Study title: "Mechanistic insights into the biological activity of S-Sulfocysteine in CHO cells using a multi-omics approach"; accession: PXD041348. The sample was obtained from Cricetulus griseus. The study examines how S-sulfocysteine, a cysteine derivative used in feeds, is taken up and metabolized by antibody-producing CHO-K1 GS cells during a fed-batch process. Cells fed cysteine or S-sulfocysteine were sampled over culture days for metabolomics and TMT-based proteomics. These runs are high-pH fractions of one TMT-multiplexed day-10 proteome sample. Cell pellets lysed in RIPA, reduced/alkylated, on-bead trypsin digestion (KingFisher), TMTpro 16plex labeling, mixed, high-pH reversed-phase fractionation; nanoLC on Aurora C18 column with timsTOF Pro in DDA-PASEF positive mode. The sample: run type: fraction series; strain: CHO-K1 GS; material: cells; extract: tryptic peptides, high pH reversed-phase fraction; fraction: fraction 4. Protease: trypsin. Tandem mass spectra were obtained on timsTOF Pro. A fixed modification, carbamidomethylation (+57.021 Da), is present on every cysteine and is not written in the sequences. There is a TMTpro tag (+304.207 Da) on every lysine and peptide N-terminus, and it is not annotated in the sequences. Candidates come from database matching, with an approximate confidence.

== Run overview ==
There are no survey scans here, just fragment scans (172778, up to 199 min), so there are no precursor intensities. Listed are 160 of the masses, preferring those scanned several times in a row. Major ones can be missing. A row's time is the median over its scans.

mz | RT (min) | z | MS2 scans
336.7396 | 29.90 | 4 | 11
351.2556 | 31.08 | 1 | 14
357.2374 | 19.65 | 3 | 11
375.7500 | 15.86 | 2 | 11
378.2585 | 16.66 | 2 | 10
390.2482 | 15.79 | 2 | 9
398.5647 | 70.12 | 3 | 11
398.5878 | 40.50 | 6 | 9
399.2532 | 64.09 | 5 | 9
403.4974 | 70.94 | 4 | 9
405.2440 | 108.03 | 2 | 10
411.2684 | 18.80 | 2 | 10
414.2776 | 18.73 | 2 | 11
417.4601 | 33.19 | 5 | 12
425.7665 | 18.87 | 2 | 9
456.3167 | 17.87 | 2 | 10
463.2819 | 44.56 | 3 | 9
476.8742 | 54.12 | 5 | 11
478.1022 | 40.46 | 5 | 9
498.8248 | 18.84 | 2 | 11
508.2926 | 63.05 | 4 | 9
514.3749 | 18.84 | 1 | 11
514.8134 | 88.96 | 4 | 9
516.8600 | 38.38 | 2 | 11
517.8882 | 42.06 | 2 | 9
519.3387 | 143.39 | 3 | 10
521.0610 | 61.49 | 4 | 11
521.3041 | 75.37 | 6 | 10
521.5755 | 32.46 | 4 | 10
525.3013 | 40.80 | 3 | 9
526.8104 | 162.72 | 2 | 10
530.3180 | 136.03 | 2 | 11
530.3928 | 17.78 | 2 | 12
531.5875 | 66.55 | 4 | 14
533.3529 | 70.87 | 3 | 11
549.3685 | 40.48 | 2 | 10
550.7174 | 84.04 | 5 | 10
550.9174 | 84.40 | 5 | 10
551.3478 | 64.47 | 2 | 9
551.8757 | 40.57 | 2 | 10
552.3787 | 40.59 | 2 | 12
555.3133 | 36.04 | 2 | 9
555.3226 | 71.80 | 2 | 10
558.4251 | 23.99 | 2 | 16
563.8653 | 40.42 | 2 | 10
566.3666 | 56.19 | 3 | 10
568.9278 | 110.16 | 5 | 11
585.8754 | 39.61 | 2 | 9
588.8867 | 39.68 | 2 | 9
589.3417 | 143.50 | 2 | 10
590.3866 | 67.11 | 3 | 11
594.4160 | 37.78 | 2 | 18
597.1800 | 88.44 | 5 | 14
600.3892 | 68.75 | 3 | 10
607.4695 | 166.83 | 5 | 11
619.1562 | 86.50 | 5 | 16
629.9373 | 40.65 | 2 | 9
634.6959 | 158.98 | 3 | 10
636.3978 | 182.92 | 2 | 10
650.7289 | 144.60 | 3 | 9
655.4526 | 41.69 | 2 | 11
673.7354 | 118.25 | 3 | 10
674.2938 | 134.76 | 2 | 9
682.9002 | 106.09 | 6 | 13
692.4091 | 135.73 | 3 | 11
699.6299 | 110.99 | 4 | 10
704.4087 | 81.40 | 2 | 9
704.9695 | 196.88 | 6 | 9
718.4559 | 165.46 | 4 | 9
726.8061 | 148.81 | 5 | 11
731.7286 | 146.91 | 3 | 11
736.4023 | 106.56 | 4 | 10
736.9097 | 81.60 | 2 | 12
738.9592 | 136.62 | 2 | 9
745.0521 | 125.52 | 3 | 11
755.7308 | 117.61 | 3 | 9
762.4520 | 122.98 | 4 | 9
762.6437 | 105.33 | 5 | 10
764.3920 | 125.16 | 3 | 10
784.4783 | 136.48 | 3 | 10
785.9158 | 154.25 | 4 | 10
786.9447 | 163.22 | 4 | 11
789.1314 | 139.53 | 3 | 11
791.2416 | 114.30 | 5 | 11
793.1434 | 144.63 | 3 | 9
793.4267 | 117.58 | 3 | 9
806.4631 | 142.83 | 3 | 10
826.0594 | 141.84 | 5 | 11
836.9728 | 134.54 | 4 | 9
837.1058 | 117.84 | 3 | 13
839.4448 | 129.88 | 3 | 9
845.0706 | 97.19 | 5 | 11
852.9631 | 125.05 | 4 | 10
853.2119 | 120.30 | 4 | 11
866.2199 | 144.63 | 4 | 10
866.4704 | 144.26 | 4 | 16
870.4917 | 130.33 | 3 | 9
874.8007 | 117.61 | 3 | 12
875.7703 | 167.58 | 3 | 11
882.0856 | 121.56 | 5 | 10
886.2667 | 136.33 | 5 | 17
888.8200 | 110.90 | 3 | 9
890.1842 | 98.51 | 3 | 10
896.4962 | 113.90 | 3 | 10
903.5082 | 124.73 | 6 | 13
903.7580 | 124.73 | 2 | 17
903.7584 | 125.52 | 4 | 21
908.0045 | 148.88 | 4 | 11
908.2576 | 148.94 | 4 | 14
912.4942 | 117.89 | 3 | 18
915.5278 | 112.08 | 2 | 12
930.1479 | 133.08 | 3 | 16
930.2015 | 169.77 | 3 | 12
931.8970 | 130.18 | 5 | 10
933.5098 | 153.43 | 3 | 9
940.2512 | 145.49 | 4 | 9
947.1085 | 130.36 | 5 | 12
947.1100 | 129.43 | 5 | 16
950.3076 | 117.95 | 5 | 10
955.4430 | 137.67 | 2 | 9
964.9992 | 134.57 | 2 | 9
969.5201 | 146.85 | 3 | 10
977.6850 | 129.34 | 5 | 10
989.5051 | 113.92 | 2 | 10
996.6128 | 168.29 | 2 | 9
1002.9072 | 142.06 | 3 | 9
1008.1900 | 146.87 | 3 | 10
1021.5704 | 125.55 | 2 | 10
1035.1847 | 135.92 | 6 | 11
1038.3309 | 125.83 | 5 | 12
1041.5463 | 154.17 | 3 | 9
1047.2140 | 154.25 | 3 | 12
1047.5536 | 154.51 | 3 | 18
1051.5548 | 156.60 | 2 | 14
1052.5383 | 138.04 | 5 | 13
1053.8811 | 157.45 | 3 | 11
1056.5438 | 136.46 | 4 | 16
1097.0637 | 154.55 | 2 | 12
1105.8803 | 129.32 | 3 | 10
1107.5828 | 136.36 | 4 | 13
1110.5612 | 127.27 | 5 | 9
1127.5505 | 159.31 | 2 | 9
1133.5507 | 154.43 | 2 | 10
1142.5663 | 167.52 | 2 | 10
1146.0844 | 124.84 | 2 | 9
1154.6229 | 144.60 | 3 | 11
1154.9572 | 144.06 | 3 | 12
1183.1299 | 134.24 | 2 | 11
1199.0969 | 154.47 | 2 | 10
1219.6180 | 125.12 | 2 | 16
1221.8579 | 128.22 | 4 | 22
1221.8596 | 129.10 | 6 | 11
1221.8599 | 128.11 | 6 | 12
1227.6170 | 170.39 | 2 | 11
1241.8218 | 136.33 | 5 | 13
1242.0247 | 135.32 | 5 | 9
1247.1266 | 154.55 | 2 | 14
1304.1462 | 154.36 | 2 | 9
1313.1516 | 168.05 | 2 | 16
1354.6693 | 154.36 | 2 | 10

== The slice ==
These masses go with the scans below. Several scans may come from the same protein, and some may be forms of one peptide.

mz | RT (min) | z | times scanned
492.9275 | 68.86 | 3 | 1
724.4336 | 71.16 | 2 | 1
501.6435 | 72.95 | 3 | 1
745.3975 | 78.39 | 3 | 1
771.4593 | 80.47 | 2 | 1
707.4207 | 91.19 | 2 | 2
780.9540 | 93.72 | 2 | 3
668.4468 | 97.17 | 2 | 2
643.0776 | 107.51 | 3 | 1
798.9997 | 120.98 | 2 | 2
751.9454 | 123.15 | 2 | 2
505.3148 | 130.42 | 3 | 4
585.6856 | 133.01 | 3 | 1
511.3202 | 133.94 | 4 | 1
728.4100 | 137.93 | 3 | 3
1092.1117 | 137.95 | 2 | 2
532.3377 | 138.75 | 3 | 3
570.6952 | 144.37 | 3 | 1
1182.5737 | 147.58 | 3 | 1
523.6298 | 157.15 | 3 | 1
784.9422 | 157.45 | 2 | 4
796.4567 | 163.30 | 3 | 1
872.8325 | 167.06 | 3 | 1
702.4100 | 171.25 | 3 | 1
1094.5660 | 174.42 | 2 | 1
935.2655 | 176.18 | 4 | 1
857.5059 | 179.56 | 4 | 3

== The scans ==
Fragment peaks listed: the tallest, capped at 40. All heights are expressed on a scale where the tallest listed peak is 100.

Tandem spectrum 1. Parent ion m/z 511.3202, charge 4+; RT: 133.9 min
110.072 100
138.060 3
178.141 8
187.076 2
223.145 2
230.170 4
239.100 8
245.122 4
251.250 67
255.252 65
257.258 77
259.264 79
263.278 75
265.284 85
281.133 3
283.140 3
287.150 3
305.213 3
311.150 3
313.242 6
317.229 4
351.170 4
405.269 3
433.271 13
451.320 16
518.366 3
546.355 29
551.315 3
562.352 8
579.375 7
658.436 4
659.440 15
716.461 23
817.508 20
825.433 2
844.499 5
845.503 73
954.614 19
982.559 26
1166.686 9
Peptide call: QLLGEHLAAILQK
How sure: firm, 99%
Protein: Cullin-4B (A0A8C2LCL8)
Assigned peaks: imm H (110.072) | cleaved tag (305.213) | b1 (433.271) | y1 (451.320) | a2 (518.366) | b2 (546.355) | y2-NH3 (562.352) | y2 (579.375) | b3 (659.440) | b4 (716.461) | a5 (817.508) | b5 (845.503) | b6 (982.559) | b8 (1166.686)

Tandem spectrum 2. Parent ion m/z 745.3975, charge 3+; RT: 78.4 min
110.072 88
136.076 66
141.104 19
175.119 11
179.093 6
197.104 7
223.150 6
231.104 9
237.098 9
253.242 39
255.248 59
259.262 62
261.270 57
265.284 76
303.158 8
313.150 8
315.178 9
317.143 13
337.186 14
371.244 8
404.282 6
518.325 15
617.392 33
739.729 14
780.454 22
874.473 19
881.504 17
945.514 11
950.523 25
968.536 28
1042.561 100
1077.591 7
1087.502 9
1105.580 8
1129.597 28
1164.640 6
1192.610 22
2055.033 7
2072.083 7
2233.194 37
Peptide call: VNVYTSHSPAGTSVQNLR
How sure: firm, 99%
Protein: Lipase (Lipa, G3HQY6)
Assigned peaks: imm H (110.072) | imm Y (136.076) | y1 (175.119) | int. SPAG (313.150) | int. AGTS (317.143) | b1 (404.282) | b2 (518.325) | b3 (617.392) | precursor-NH3^3 (739.729) | b4 (780.454) | y8 (874.473) | b5 (881.504) | y9 (945.514) | b6-H2O (950.523) | b6 (968.536) | y10 (1042.561) | y11 (1129.597)

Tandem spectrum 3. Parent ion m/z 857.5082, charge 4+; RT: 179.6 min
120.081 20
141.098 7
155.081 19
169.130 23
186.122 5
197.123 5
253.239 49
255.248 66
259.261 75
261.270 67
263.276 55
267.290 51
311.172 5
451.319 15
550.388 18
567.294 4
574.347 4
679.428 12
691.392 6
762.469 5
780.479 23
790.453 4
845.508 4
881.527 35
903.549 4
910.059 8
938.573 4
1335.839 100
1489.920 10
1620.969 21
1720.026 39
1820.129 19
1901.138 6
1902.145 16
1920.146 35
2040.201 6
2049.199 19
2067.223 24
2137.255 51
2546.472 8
Peptide call: VALEGLRPTIPPGISPHVCKLMK picked at isotope +1
How sure: tentative, 55%
Protein: Scaffold protein ILK (ilk, C0SSX9), if the peptide is right
Assigned peaks: y1 (451.319) | y13^3 (691.392) | y7^2 (762.469) | y9-H2O^2 (845.508) | b15^2 (903.549) | y8 (1620.969) | b17 (2040.201)

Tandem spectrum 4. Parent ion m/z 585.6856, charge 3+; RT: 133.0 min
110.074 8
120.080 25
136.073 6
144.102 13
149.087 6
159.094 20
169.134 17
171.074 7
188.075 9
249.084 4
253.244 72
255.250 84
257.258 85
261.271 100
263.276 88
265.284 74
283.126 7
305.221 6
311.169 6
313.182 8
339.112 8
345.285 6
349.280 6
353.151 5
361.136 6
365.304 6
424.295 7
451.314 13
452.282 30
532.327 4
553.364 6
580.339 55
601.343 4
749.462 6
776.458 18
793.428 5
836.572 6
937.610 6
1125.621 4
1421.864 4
Peptide call: FQPVLQWTK
How sure: firm, 98%
Protein: MHC class II regulatory factor RFX1 (H671_3g9839, A0A061ICN8)
Assigned peaks: imm F (120.080) | imm W (159.094) | a1 (424.295) | y1 (451.314) | b1 (452.282) | b2 (580.339) | b4 (776.458)

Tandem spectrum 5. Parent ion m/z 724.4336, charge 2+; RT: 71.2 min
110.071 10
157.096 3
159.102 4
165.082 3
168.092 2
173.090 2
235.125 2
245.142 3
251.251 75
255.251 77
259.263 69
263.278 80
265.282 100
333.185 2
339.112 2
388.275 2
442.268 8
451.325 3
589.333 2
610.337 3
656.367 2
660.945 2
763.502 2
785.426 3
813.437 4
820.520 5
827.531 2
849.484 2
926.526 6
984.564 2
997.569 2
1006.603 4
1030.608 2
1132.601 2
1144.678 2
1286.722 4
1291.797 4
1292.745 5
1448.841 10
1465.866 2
Peptide call: HWGQIAK
How sure: good, 90%
Protein: Lipase (Lipa, G3HQY6)
Assigned peaks: imm H (110.071) | b1 (442.268) | y1 (451.325) | b2-H2O (610.337) | y4 (763.502) | b4 (813.437) | y5 (820.520) | b5 (926.526) | b6 (997.569) | y6 (1006.603)

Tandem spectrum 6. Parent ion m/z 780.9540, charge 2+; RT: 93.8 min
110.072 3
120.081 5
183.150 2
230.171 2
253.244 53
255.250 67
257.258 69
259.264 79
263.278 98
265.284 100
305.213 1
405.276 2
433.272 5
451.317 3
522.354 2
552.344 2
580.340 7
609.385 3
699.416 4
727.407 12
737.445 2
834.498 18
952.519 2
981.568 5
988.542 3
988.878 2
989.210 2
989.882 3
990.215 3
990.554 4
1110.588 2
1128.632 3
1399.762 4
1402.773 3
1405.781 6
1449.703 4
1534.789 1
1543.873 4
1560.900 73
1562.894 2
Peptide call: QFFPQSAK
How sure: good, 90%
Protein: Lipase (Lipa, G3HQY6)
Assigned peaks: imm F (120.081) | cleaved tag (305.213) | a1 (405.276) | b1 (433.272) | y1 (451.317) | y2 (522.354) | a2 (552.344) | b2 (580.340) | y3 (609.385) | a3 (699.416) | b3 (727.407) | y4 (737.445) | y5 (834.498) | b5 (952.519) | y6 (981.568) | b7 (1110.588) | y7 (1128.632) | precursor (1560.900)

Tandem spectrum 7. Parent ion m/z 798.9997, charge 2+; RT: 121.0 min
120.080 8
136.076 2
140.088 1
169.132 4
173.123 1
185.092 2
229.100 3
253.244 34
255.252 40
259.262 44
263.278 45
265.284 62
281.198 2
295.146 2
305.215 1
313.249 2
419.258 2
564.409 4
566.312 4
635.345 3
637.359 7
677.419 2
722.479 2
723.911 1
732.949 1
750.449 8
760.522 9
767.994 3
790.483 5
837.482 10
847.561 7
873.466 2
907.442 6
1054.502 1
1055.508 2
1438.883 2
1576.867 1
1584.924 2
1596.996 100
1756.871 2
Peptide call: NFALSPVIK
How sure: fair, 65%
Protein: Lipase (Lipa, G3HQY6), if the peptide is right
Assigned peaks: imm F (120.080) | cleaved tag (305.215) | b1 (419.258) | y2 (564.409) | b3 (637.359) | b4 (750.449) | y4 (760.522) | precursor-NH3^2 (790.483) | b5 (837.482) | y5 (847.561) | precursor (1596.996)

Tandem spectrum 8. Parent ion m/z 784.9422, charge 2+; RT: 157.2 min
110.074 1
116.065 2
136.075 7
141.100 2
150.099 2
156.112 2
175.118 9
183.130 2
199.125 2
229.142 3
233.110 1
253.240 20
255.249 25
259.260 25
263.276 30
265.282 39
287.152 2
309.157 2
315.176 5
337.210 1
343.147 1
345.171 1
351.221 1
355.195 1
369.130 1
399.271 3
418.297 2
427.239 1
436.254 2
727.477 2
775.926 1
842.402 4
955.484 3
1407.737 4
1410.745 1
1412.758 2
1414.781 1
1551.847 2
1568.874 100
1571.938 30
Peptide call: MYNEIVNLLR
How sure: good, 90%
Protein: Lipase (Lipa, G3HQY6)
Assigned peaks: imm Y (136.075) | y1 (175.118) | b1 (436.254) | y6 (727.477) | precursor-H2O^2 (775.926) | b4 (842.402) | b5 (955.484) | precursor (1568.874)

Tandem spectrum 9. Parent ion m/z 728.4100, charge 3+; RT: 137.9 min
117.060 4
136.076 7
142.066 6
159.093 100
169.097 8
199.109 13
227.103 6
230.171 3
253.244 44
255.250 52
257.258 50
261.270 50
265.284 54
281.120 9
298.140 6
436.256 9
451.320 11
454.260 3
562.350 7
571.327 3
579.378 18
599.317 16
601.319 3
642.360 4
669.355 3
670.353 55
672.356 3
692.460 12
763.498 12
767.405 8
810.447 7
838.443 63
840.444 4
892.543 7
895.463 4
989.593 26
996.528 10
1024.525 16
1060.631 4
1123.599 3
Peptide call: MYAPAWVAPEALQK
How sure: firm, 99%
Protein: Scaffold protein ILK (ilk, C0SSX9)
Assigned peaks: imm Y (136.076) | imm W (159.093) | int. AP (169.097) | int. PE-CO (199.109) | int. PE (227.103) | int. APE (298.140) | b1 (436.256) | y1 (451.320) | y2-NH3 (562.350) | a2 (571.327) | y2 (579.378) | b2 (599.317) | a3 (642.360) | b3 (670.353) | y3 (692.460) | y4 (763.498) | b4 (767.405) | a5 (810.447) | b5 (838.443) | y5 (892.543) | y6 (989.593) | a6 (996.528) | b6 (1024.525) | y7 (1060.631) | b7 (1123.599)

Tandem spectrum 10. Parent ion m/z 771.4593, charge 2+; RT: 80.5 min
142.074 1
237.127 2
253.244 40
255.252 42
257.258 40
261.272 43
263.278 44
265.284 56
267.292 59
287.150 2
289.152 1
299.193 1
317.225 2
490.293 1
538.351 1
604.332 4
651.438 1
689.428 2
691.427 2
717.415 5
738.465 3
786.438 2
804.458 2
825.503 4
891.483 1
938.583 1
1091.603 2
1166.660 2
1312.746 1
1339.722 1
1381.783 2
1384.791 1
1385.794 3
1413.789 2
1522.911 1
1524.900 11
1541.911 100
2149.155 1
Peptide call: ANNLSSLSK
How sure: good, 90%
Protein: Vesicle-trafficking protein SEC22b (Sec22b, O08595)
Assigned peaks: b2 (490.293) | y2 (538.351) | b3 (604.332) | y3 (651.438) | a4 (689.428) | b4 (717.415) | y4 (738.465) | b5-H2O (786.438) | b5 (804.458) | y5 (825.503) | b6 (891.483) | y6 (938.583) | b8 (1091.603) | y8 (1166.660) | precursor (1541.911)

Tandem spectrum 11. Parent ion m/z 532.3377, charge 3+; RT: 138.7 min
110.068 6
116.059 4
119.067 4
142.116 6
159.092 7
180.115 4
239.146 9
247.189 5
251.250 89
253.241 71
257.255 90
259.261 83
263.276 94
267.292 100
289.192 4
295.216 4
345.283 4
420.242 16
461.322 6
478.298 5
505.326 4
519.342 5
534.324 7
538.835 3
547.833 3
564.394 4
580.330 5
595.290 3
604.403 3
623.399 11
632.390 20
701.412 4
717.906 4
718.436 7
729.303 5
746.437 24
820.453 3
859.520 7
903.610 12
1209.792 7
Peptide call: DIVNLLTAK
How sure: good, 90%
Protein: ATP-binding cassette sub-family B member 6 (Abcb6, A0A8C2MSI1)
Assigned peaks: b1 (420.242) | a2 (505.326) | a3 (604.403) | y3 (623.399) | b3 (632.390) | a4 (718.436) | b4 (746.437) | b5 (859.520)

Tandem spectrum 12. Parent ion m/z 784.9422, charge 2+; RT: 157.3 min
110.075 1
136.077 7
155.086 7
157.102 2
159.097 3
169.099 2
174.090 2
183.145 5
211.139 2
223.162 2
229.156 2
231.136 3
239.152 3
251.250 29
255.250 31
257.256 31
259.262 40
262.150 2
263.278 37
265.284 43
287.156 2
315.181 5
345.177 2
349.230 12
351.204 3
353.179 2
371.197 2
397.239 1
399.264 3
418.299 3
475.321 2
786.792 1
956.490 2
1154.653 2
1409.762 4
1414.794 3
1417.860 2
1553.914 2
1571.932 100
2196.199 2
Peptide call: MYNEIVNLLR
How sure: tentative, 60%
Protein: Lipase (Lipa, G3HQY6), if the peptide is right
Assigned peaks: imm Y (136.077)

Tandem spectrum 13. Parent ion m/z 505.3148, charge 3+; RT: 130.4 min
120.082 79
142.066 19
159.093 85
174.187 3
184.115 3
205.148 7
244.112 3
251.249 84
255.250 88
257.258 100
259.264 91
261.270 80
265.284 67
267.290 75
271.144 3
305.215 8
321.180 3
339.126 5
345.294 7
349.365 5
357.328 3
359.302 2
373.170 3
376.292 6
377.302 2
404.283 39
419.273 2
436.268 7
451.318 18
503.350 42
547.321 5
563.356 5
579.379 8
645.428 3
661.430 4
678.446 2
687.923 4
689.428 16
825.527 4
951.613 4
Peptide call: VVWFVQK
How sure: firm, 99%
Protein: Semaphorin-3E (H671_1g1322, A0A061IQS8)
Assigned peaks: imm F (120.082) | imm W (159.093) | cleaved tag (305.215) | a1 (376.292) | b1 (404.283) | y1 (451.318) | b2 (503.350) | y6-NH3^2 (547.321) | y2 (579.379) | a3 (661.430) | y3 (678.446) | b3 (689.428)

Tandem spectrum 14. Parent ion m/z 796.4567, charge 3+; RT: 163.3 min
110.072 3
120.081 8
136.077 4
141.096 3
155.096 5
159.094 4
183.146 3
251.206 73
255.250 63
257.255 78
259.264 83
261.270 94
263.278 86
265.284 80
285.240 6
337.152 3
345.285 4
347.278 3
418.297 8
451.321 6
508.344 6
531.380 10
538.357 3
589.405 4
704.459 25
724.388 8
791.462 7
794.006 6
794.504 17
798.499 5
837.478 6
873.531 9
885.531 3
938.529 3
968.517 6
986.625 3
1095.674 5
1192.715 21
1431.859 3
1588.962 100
Peptide call: FTGNIMQVPPLYSALK
How sure: good, 90%
Protein: Pseudouridylate synthase TRUB1 (Trub1, G3IET4)
Assigned peaks: imm F (120.081) | imm Y (136.077) | y1 (451.321) | y4-H2O (704.459) | b4 (724.388) | b5 (837.478) | y5 (885.531) | b6 (968.517) | y7 (1095.674) | y8 (1192.715)

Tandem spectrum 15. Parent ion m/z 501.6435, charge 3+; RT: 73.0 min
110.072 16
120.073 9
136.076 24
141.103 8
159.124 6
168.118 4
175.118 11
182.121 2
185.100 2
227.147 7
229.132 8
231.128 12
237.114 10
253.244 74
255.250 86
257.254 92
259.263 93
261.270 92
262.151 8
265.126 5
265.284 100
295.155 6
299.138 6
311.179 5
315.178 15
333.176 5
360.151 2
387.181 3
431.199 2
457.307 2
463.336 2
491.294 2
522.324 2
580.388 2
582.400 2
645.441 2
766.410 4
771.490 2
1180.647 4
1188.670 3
Peptide call: KLYIDSR
How sure: tentative, 60%
Protein: Vesicle-trafficking protein SEC22b (Sec22b, O08595), if the peptide is right
Assigned peaks: imm Y (136.076) | y1 (175.118) | y2 (262.151) | y3-NH3 (360.151) | y6 (766.410)

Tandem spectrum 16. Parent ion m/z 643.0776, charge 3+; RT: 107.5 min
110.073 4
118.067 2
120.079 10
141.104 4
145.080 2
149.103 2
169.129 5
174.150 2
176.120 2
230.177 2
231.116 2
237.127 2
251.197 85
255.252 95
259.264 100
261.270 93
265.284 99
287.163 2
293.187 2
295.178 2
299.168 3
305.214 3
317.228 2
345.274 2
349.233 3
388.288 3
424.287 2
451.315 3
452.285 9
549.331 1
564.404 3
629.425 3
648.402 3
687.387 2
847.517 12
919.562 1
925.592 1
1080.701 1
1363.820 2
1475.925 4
Peptide call: FPVKPADLK
How sure: good, 90%
Protein: Cullin-4B (A0A8C2LCL8)
Assigned peaks: imm F (120.079) | cleaved tag (305.214) | a1 (424.287) | y1 (451.315) | b1 (452.285) | b2 (549.331) | y2 (564.404) | b3 (648.402) | y5 (847.517) | b4 (1080.701) | b7 (1363.820) | y8 (1475.925)

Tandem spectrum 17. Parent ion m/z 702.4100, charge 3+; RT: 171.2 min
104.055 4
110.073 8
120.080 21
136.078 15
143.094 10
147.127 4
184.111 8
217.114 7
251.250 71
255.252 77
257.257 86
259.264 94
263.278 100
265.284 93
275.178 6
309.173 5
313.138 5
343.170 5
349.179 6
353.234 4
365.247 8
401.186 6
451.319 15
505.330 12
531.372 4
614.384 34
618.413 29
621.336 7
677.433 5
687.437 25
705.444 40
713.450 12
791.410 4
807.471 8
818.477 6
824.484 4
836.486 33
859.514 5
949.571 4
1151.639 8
Peptide call: SLLSMLSDLQVYK
How sure: firm, 99%
Protein: a variant or close relative of Cullin-4B (A0A8C2LCL8)
Assigned peaks: imm Y (136.078) | y1 (451.319) | b2 (505.330) | y2 (614.384) | b3 (618.413) | b4-H2O (687.437) | b4 (705.444) | y3 (713.450) | b5-H2O (818.477) | y4-NH3 (824.484) | b5 (836.486) | b6 (949.571) | b8 (1151.639)

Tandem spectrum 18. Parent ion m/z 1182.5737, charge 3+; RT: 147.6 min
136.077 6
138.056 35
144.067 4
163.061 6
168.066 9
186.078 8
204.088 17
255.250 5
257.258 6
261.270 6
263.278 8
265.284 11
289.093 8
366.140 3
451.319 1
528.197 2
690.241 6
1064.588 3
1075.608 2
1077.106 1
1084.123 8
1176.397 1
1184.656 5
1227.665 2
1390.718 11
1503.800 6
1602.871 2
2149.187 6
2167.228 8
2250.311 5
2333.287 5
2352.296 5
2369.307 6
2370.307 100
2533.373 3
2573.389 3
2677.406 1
Peptide call: YDLPASIYYIVN[Glycan:HexNAc2Hex6]K
How sure: good, 90%
Protein: Lipase (Lipa, G3HQY6)
Assigned peaks: imm Y (136.077) | HexNAc fragment (138.056) | HexNAc fragment (144.067) | HexNAc-2H2O (168.066) | HexNAc-H2O (186.078) | HexNAc (204.088) | HexHexNAc (366.140) | y1 (451.319) | b7 (1064.588) | Y0^2 (1084.123) | b8 (1227.665) | b9 (1390.718) | b10 (1503.800) | b11 (1602.871) | Y0 (2167.228) | Y1 (2370.307) | Y2 (2573.389)

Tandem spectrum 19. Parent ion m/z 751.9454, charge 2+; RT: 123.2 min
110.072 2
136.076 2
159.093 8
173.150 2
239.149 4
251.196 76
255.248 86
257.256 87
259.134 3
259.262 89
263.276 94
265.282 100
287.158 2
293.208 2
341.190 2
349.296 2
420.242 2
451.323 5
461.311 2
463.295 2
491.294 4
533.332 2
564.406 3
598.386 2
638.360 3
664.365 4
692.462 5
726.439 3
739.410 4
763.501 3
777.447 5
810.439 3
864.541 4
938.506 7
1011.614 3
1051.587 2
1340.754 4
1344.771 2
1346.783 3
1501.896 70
Peptide call: DIMIQFK
How sure: good, 90%
Protein: Cullin-4B (A0A8C2LCL8)
Assigned peaks: b1 (420.242) | y1 (451.323) | b2 (533.332) | y2 (598.386) | b3 (664.365) | y3 (726.439) | b4 (777.447)
Another precursor seems to contribute: WFTAQLK (2+), giving y2 (564.406) | b2 (638.360) | y3 (692.462) | b3 (739.410) | y4 (763.501) | y5 (864.541) | b5 (938.506) | y6 (1011.614) | b6 (1051.587)

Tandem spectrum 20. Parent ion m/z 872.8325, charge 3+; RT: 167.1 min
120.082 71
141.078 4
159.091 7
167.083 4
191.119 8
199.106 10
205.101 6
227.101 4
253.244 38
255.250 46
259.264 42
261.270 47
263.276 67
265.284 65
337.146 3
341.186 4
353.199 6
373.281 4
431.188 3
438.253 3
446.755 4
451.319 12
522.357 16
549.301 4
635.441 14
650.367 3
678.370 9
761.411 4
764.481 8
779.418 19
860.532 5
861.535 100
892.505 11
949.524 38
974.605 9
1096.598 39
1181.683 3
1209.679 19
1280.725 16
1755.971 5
Peptide call: SQGTTIGFIAFSQIPELAK
How sure: firm, 99%
Protein: Lipase (Lipa, G3HQY6)
Assigned peaks: imm F (120.082) | int. PE-CO (199.106) | int. PE (227.101) | y1 (451.319) | y2 (522.357) | y3 (635.441) | b4 (678.370) | b5-H2O (761.411) | y4 (764.481) | b5 (779.418) | y5 (861.535) | b6 (892.505) | b7 (949.524) | b8 (1096.598) | a9 (1181.683) | b9 (1209.679) | b10 (1280.725) | b14 (1755.971)

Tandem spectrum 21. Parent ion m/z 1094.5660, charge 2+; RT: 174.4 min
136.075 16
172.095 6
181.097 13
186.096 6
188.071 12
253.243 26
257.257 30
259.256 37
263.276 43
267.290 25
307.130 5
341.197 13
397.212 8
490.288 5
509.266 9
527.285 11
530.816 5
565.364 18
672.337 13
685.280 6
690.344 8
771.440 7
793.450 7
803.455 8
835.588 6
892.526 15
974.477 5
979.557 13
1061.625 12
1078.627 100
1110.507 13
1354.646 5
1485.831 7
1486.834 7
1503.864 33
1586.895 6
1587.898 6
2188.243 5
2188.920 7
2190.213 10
Peptide call: LFPMVSVPTNLTYSEW
How sure: good, 90%
Protein: Kinectin 1 (Ktn1, A0A8C2MDD5)
Assigned peaks: imm Y (136.075) | b2 (565.364) | y5 (685.280) | int. PTNLTY (690.344) | b4 (793.450) | b5 (892.526) | b6 (979.557) | b7 (1078.627) | y9 (1110.507) | b11-H2O (1485.831) | b11-NH3 (1486.834) | b11 (1503.864) | b12-H2O (1586.895) | b12-H2O iso1 (1587.898)

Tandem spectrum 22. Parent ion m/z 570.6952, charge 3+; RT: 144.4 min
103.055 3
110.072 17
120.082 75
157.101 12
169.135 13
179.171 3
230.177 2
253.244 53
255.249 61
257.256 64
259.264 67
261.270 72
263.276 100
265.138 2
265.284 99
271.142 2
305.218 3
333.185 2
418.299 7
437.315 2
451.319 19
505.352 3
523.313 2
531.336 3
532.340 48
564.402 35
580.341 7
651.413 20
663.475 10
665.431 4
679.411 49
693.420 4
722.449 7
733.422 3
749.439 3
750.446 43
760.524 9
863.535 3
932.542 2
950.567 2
Peptide call: LNFALSPVIK
How sure: firm, 99%
Protein: Lipase (Lipa, G3HQY6)
Assigned peaks: imm F (120.082) | b1 (418.299) | y1 (451.319) | b2 (532.340) | y2 (564.402) | a3 (651.413) | y3 (663.475) | b3 (679.411) | a4 (722.449) | b4-NH3 (733.422) | b4 (750.446) | y4 (760.524) | b5 (863.535) | b6-H2O (932.542) | b6 (950.567)

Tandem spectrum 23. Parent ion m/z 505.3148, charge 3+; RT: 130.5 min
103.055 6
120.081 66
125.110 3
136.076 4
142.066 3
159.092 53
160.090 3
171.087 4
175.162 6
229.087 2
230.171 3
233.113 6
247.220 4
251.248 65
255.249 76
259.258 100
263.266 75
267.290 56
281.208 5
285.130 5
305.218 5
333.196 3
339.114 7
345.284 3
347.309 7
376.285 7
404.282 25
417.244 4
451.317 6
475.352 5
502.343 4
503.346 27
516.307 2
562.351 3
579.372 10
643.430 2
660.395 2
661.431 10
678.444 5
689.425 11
The same precursor as scan 13 and at about the same time. Recurring here: scan 13's b1, b2, b3, y1, y2 and y3.
Peptide call: VVWFVQK
How sure: firm, 98%
Protein: Semaphorin-3E (H671_1g1322, A0A061IQS8)
Assigned peaks: imm F (120.081) | imm W (159.092) | a1 (376.285) | b1 (404.282) | y1 (451.317) | a2 (475.352) | b2 (503.346) | y2-NH3 (562.351) | y2 (579.372) | a3 (661.431) | y3 (678.444) | b3 (689.425)

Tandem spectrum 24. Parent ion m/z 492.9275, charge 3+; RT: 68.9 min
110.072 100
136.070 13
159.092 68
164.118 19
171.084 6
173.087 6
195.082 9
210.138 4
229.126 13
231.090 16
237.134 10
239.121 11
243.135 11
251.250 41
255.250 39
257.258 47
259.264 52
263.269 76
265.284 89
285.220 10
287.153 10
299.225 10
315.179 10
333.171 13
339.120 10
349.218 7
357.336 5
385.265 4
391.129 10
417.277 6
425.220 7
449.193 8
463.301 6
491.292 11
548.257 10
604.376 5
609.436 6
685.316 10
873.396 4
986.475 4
Peptide call: WLSTHVCNR
How sure: firm, 99%
Protein: Lipase (Lipa, G3HQY6)
Assigned peaks: imm H (110.072) | imm W (159.092) | y3 (449.193) | a1 (463.301) | b1 (491.292) | y4 (548.257) | b2 (604.376) | y5 (685.316) | y7 (873.396) | y8 (986.475)

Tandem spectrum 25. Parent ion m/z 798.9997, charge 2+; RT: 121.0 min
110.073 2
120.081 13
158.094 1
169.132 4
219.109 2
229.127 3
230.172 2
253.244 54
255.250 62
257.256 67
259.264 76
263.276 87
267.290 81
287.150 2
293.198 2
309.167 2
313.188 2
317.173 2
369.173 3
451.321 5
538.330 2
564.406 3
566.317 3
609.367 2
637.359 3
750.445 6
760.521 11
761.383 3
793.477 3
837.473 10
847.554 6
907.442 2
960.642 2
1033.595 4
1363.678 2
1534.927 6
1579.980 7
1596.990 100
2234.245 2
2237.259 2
Compared with scan 22, this peptide measures about 113.08 Da lighter. The peaks in common include that scan's y1, y2 and y4. Moved by the same mass: that scan's b4 to 637.359 (b3 here), b5 to 750.445 (b4 here), b6 to 837.473 (b5 here).
Peptide call: NFALSPVIK
How sure: good, 85%
Protein: Lipase (Lipa, G3HQY6)
Assigned peaks: imm F (120.081) | y1 (451.321) | a2 (538.330) | y2 (564.406) | b2 (566.317) | a3 (609.367) | b3 (637.359) | b4 (750.445) | y4 (760.521) | b5 (837.473) | y5 (847.554) | y6 (960.642) | b7 (1033.595) | precursor (1596.990)

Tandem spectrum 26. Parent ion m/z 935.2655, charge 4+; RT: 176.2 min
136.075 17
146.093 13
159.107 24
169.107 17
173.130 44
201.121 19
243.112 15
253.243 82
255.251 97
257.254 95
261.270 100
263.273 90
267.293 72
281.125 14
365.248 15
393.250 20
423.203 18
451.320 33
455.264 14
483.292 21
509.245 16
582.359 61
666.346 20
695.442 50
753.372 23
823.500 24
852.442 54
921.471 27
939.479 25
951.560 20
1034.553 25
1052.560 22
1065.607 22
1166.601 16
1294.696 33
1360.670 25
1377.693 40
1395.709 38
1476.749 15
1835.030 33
Peptide call: ETMSVSLNQTVVQLQQLLQEVNQQLMK
How sure: firm, 99%
Protein: Kinectin 1 (Ktn1, A0A8C2MDD5)
Assigned peaks: y1 (451.320) | int. LQQL (483.292) | y2 (582.359) | b3 (666.346) | y3 (695.442) | b4 (753.372) | y4 (823.500) | b5 (852.442) | b6-H2O (921.471) | b6 (939.479) | y5 (951.560) | b7-H2O (1034.553) | b7 (1052.560) | y6 (1065.607) | b8 (1166.601) | b10-H2O (1377.693) | b10 (1395.709) | b11-H2O (1476.749)

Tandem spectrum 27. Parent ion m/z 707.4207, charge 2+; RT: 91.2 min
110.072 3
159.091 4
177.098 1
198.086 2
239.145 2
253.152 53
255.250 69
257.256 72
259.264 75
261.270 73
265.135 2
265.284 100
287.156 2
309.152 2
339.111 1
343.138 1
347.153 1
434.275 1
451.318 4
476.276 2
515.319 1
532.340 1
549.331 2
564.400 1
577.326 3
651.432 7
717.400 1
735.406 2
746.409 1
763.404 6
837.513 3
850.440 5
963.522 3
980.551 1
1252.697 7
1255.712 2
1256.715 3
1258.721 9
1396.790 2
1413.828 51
Peptide call: GNTWSLK
How sure: good, 90%
Protein: Lipase (Lipa, G3HQY6)
Assigned peaks: imm W (159.091) | y1 (451.318) | b2 (476.276) | a3 (549.331) | y2 (564.400) | b3 (577.326) | y3 (651.432) | a4 (735.406) | b4 (763.404) | y4 (837.513) | b5 (850.440) | b6 (963.522) | precursor (1413.828)

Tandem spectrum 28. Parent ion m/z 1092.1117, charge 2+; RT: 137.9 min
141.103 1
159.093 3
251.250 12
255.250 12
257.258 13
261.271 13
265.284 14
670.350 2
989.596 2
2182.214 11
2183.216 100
Peptide call: MYAPAWVAPEALQK
How sure: tentative, 60%
Protein: Scaffold protein ILK (ilk, C0SSX9), if the peptide is right
Assigned peaks: imm W (159.093) | b3 (670.350) | y6 (989.596) | precursor (2183.216)

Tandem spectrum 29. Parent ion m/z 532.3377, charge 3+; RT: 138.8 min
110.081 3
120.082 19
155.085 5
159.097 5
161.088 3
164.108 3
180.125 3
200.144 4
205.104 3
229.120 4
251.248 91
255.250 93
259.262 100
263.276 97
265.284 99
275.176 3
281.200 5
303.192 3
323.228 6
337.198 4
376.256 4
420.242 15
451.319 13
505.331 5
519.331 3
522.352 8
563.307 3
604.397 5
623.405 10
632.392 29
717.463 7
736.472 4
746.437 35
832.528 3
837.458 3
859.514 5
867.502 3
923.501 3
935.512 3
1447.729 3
The same precursor as scan 11 and at about the same time. The peaks in common include scan 11's b1, b3, b4, b5 and y3.
Peptide call: DIVNLLTAK
How sure: firm, 99%
Protein: ATP-binding cassette sub-family B member 6 (Abcb6, A0A8C2MSI1)
Assigned peaks: b1 (420.242) | y1 (451.319) | a2 (505.331) | y2 (522.352) | a3 (604.397) | y3 (623.405) | b3 (632.392) | b4 (746.437) | b5 (859.514)

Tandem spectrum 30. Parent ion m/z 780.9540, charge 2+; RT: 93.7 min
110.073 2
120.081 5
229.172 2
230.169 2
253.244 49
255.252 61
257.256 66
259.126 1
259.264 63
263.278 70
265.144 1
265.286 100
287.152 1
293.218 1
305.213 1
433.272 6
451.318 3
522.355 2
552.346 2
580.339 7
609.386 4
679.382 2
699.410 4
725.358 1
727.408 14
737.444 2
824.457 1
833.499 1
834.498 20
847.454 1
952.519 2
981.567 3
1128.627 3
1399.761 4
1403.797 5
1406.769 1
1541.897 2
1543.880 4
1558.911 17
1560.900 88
Same precursor as scan 6 and at about the same time. Recurring here: scan 6's b5, y1, y2, y3, y4, y5, y6 and y7.
Peptide call: QFFPQSAK
How sure: good, 90%
Protein: Lipase (Lipa, G3HQY6)
Assigned peaks: imm F (120.081) | cleaved tag (305.213) | b1 (433.272) | y1 (451.318) | y2 (522.355) | a2 (552.346) | b2 (580.339) | y3 (609.386) | a3 (699.410) | b3 (727.408) | y4 (737.444) | b4 (824.457) | y5 (834.498) | b5 (952.519) | y6 (981.567) | y7 (1128.627) | precursor (1560.900)

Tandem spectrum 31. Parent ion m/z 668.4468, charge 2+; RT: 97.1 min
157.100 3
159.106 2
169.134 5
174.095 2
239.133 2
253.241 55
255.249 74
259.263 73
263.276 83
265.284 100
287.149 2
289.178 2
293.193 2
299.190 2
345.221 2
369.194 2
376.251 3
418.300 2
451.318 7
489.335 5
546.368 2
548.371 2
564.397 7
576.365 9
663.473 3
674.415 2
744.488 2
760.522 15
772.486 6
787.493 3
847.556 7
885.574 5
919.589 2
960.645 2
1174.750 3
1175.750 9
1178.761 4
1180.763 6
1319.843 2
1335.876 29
Relative to scan 25, this peptide measures about 261.11 Da lighter. Shared peaks include scan 25's y1, y2, y4, y5 and y6. Moved by the same mass: that scan's b3 to 376.251 (b1 here), b4 to 489.335 (b2 here), b5 to 576.365 (b3 here), b7 to 772.486 (b5 here).
Peptide call: ALSPVIK
How sure: good, 90%
Protein: Lipase (Lipa, G3HQY6)
Assigned peaks: b1 (376.251) | y1 (451.318) | b2 (489.335) | a3 (548.371) | y2 (564.397) | b3 (576.365) | y3 (663.473) | a5 (744.488) | y4 (760.522) | b5 (772.486) | y5 (847.556) | b6 (885.574) | y6 (960.645) | precursor (1335.876)

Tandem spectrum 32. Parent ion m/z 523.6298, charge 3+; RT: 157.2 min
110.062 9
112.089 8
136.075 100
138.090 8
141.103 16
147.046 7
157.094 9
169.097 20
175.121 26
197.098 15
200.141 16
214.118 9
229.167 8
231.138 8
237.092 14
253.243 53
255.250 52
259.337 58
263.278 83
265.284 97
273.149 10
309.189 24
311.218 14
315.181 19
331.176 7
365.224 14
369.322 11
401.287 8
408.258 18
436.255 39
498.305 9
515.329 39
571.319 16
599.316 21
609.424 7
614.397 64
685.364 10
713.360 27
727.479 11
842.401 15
The same neutral mass as scan 8, at another charge and at about the same time. Shared peaks include that scan's b1, b4, y1 and y6.
Peptide call: MYNEIVNLLR
How sure: firm, 99%
Protein: Lipase (Lipa, G3HQY6)
Assigned peaks: imm Y (136.075) | y1 (175.121) | int. VN (214.118) | y3 (401.287) | a1 (408.258) | b1 (436.255) | y4-NH3 (498.305) | y4 (515.329) | a2 (571.319) | b2 (599.316) | y5 (614.397) | a3 (685.364) | b3 (713.360) | y6 (727.479) | b4 (842.401)

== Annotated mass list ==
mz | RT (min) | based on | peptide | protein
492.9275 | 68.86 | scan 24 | WLSTHVCNR | Lipa
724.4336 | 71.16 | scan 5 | HWGQIAK | Lipa
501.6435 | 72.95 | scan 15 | KLYIDSR (uncertain) | Sec22b, if the peptide is right
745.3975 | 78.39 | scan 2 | VNVYTSHSPAGTSVQNLR | Lipa
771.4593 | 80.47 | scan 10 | ANNLSSLSK | Sec22b
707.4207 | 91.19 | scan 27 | GNTWSLK | Lipa
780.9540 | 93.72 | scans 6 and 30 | QFFPQSAK | Lipa
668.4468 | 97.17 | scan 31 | ALSPVIK | Lipa
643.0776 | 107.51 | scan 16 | FPVKPADLK | Cullin-4B (A0A8C2LCL8)
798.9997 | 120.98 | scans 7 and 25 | NFALSPVIK | Lipa
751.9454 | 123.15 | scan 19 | DIMIQFK | Cullin-4B (A0A8C2LCL8)
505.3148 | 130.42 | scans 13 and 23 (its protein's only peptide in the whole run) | VVWFVQK | Semaphorin-3E (A0A061IQS8) (rests on one peptide)
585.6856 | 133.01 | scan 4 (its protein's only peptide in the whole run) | FQPVLQWTK | MHC class II regulatory factor RFX1 (A0A061ICN8) (rests on one peptide)
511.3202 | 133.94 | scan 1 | QLLGEHLAAILQK | Cullin-4B (A0A8C2LCL8)
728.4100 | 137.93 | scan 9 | MYAPAWVAPEALQK | ilk
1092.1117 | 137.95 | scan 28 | MYAPAWVAPEALQK (uncertain) | ilk, if the peptide is right
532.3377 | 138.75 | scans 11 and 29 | DIVNLLTAK | Abcb6
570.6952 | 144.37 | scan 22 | LNFALSPVIK | Lipa
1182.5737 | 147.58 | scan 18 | YDLPASIYYIVN[Glycan:HexNAc2Hex6]K | Lipa
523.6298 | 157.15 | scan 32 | MYNEIVNLLR | Lipa
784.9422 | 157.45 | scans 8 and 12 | MYNEIVNLLR | Lipa
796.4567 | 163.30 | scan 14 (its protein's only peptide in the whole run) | FTGNIMQVPPLYSALK | Trub1 (rests on one peptide)
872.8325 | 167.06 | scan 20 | SQGTTIGFIAFSQIPELAK | Lipa
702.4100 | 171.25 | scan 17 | SLLSMLSDLQVYK | a variant or close relative of Cullin-4B (A0A8C2LCL8)
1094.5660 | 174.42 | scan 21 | LFPMVSVPTNLTYSEW | Ktn1
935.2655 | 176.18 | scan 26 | ETMSVSLNQTVVQLQQLLQEVNQQLMK | Ktn1
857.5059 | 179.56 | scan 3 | VALEGLRPTIPPGISPHVCKLMK picked at isotope +1 (uncertain) | ilk, if the peptide is right

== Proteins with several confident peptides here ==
- Scans 1, 16, 17 and 19: 4 peptides of Cullin-4B (A0A8C2LCL8) or of its close relatives.
- Scans 2, 5, 6, 8, 18, 20, 22, 24, 25, 27, 30, 31 and 32: 11 peptides of Lipase (Lipa, G3HQY6). These scans cover residues 120-126, 148-160, 172-190, 204-213, 230-237, 240-248, 275-299 and 385-394 of its 397 residues. Scans 7 and 12 may belong here too.
- Scans 21 and 26: 2 peptides of Kinectin 1 (Ktn1, A0A8C2MDD5). These scans cover residues 1078-1093 and 1322-1348 of its 1350 residues.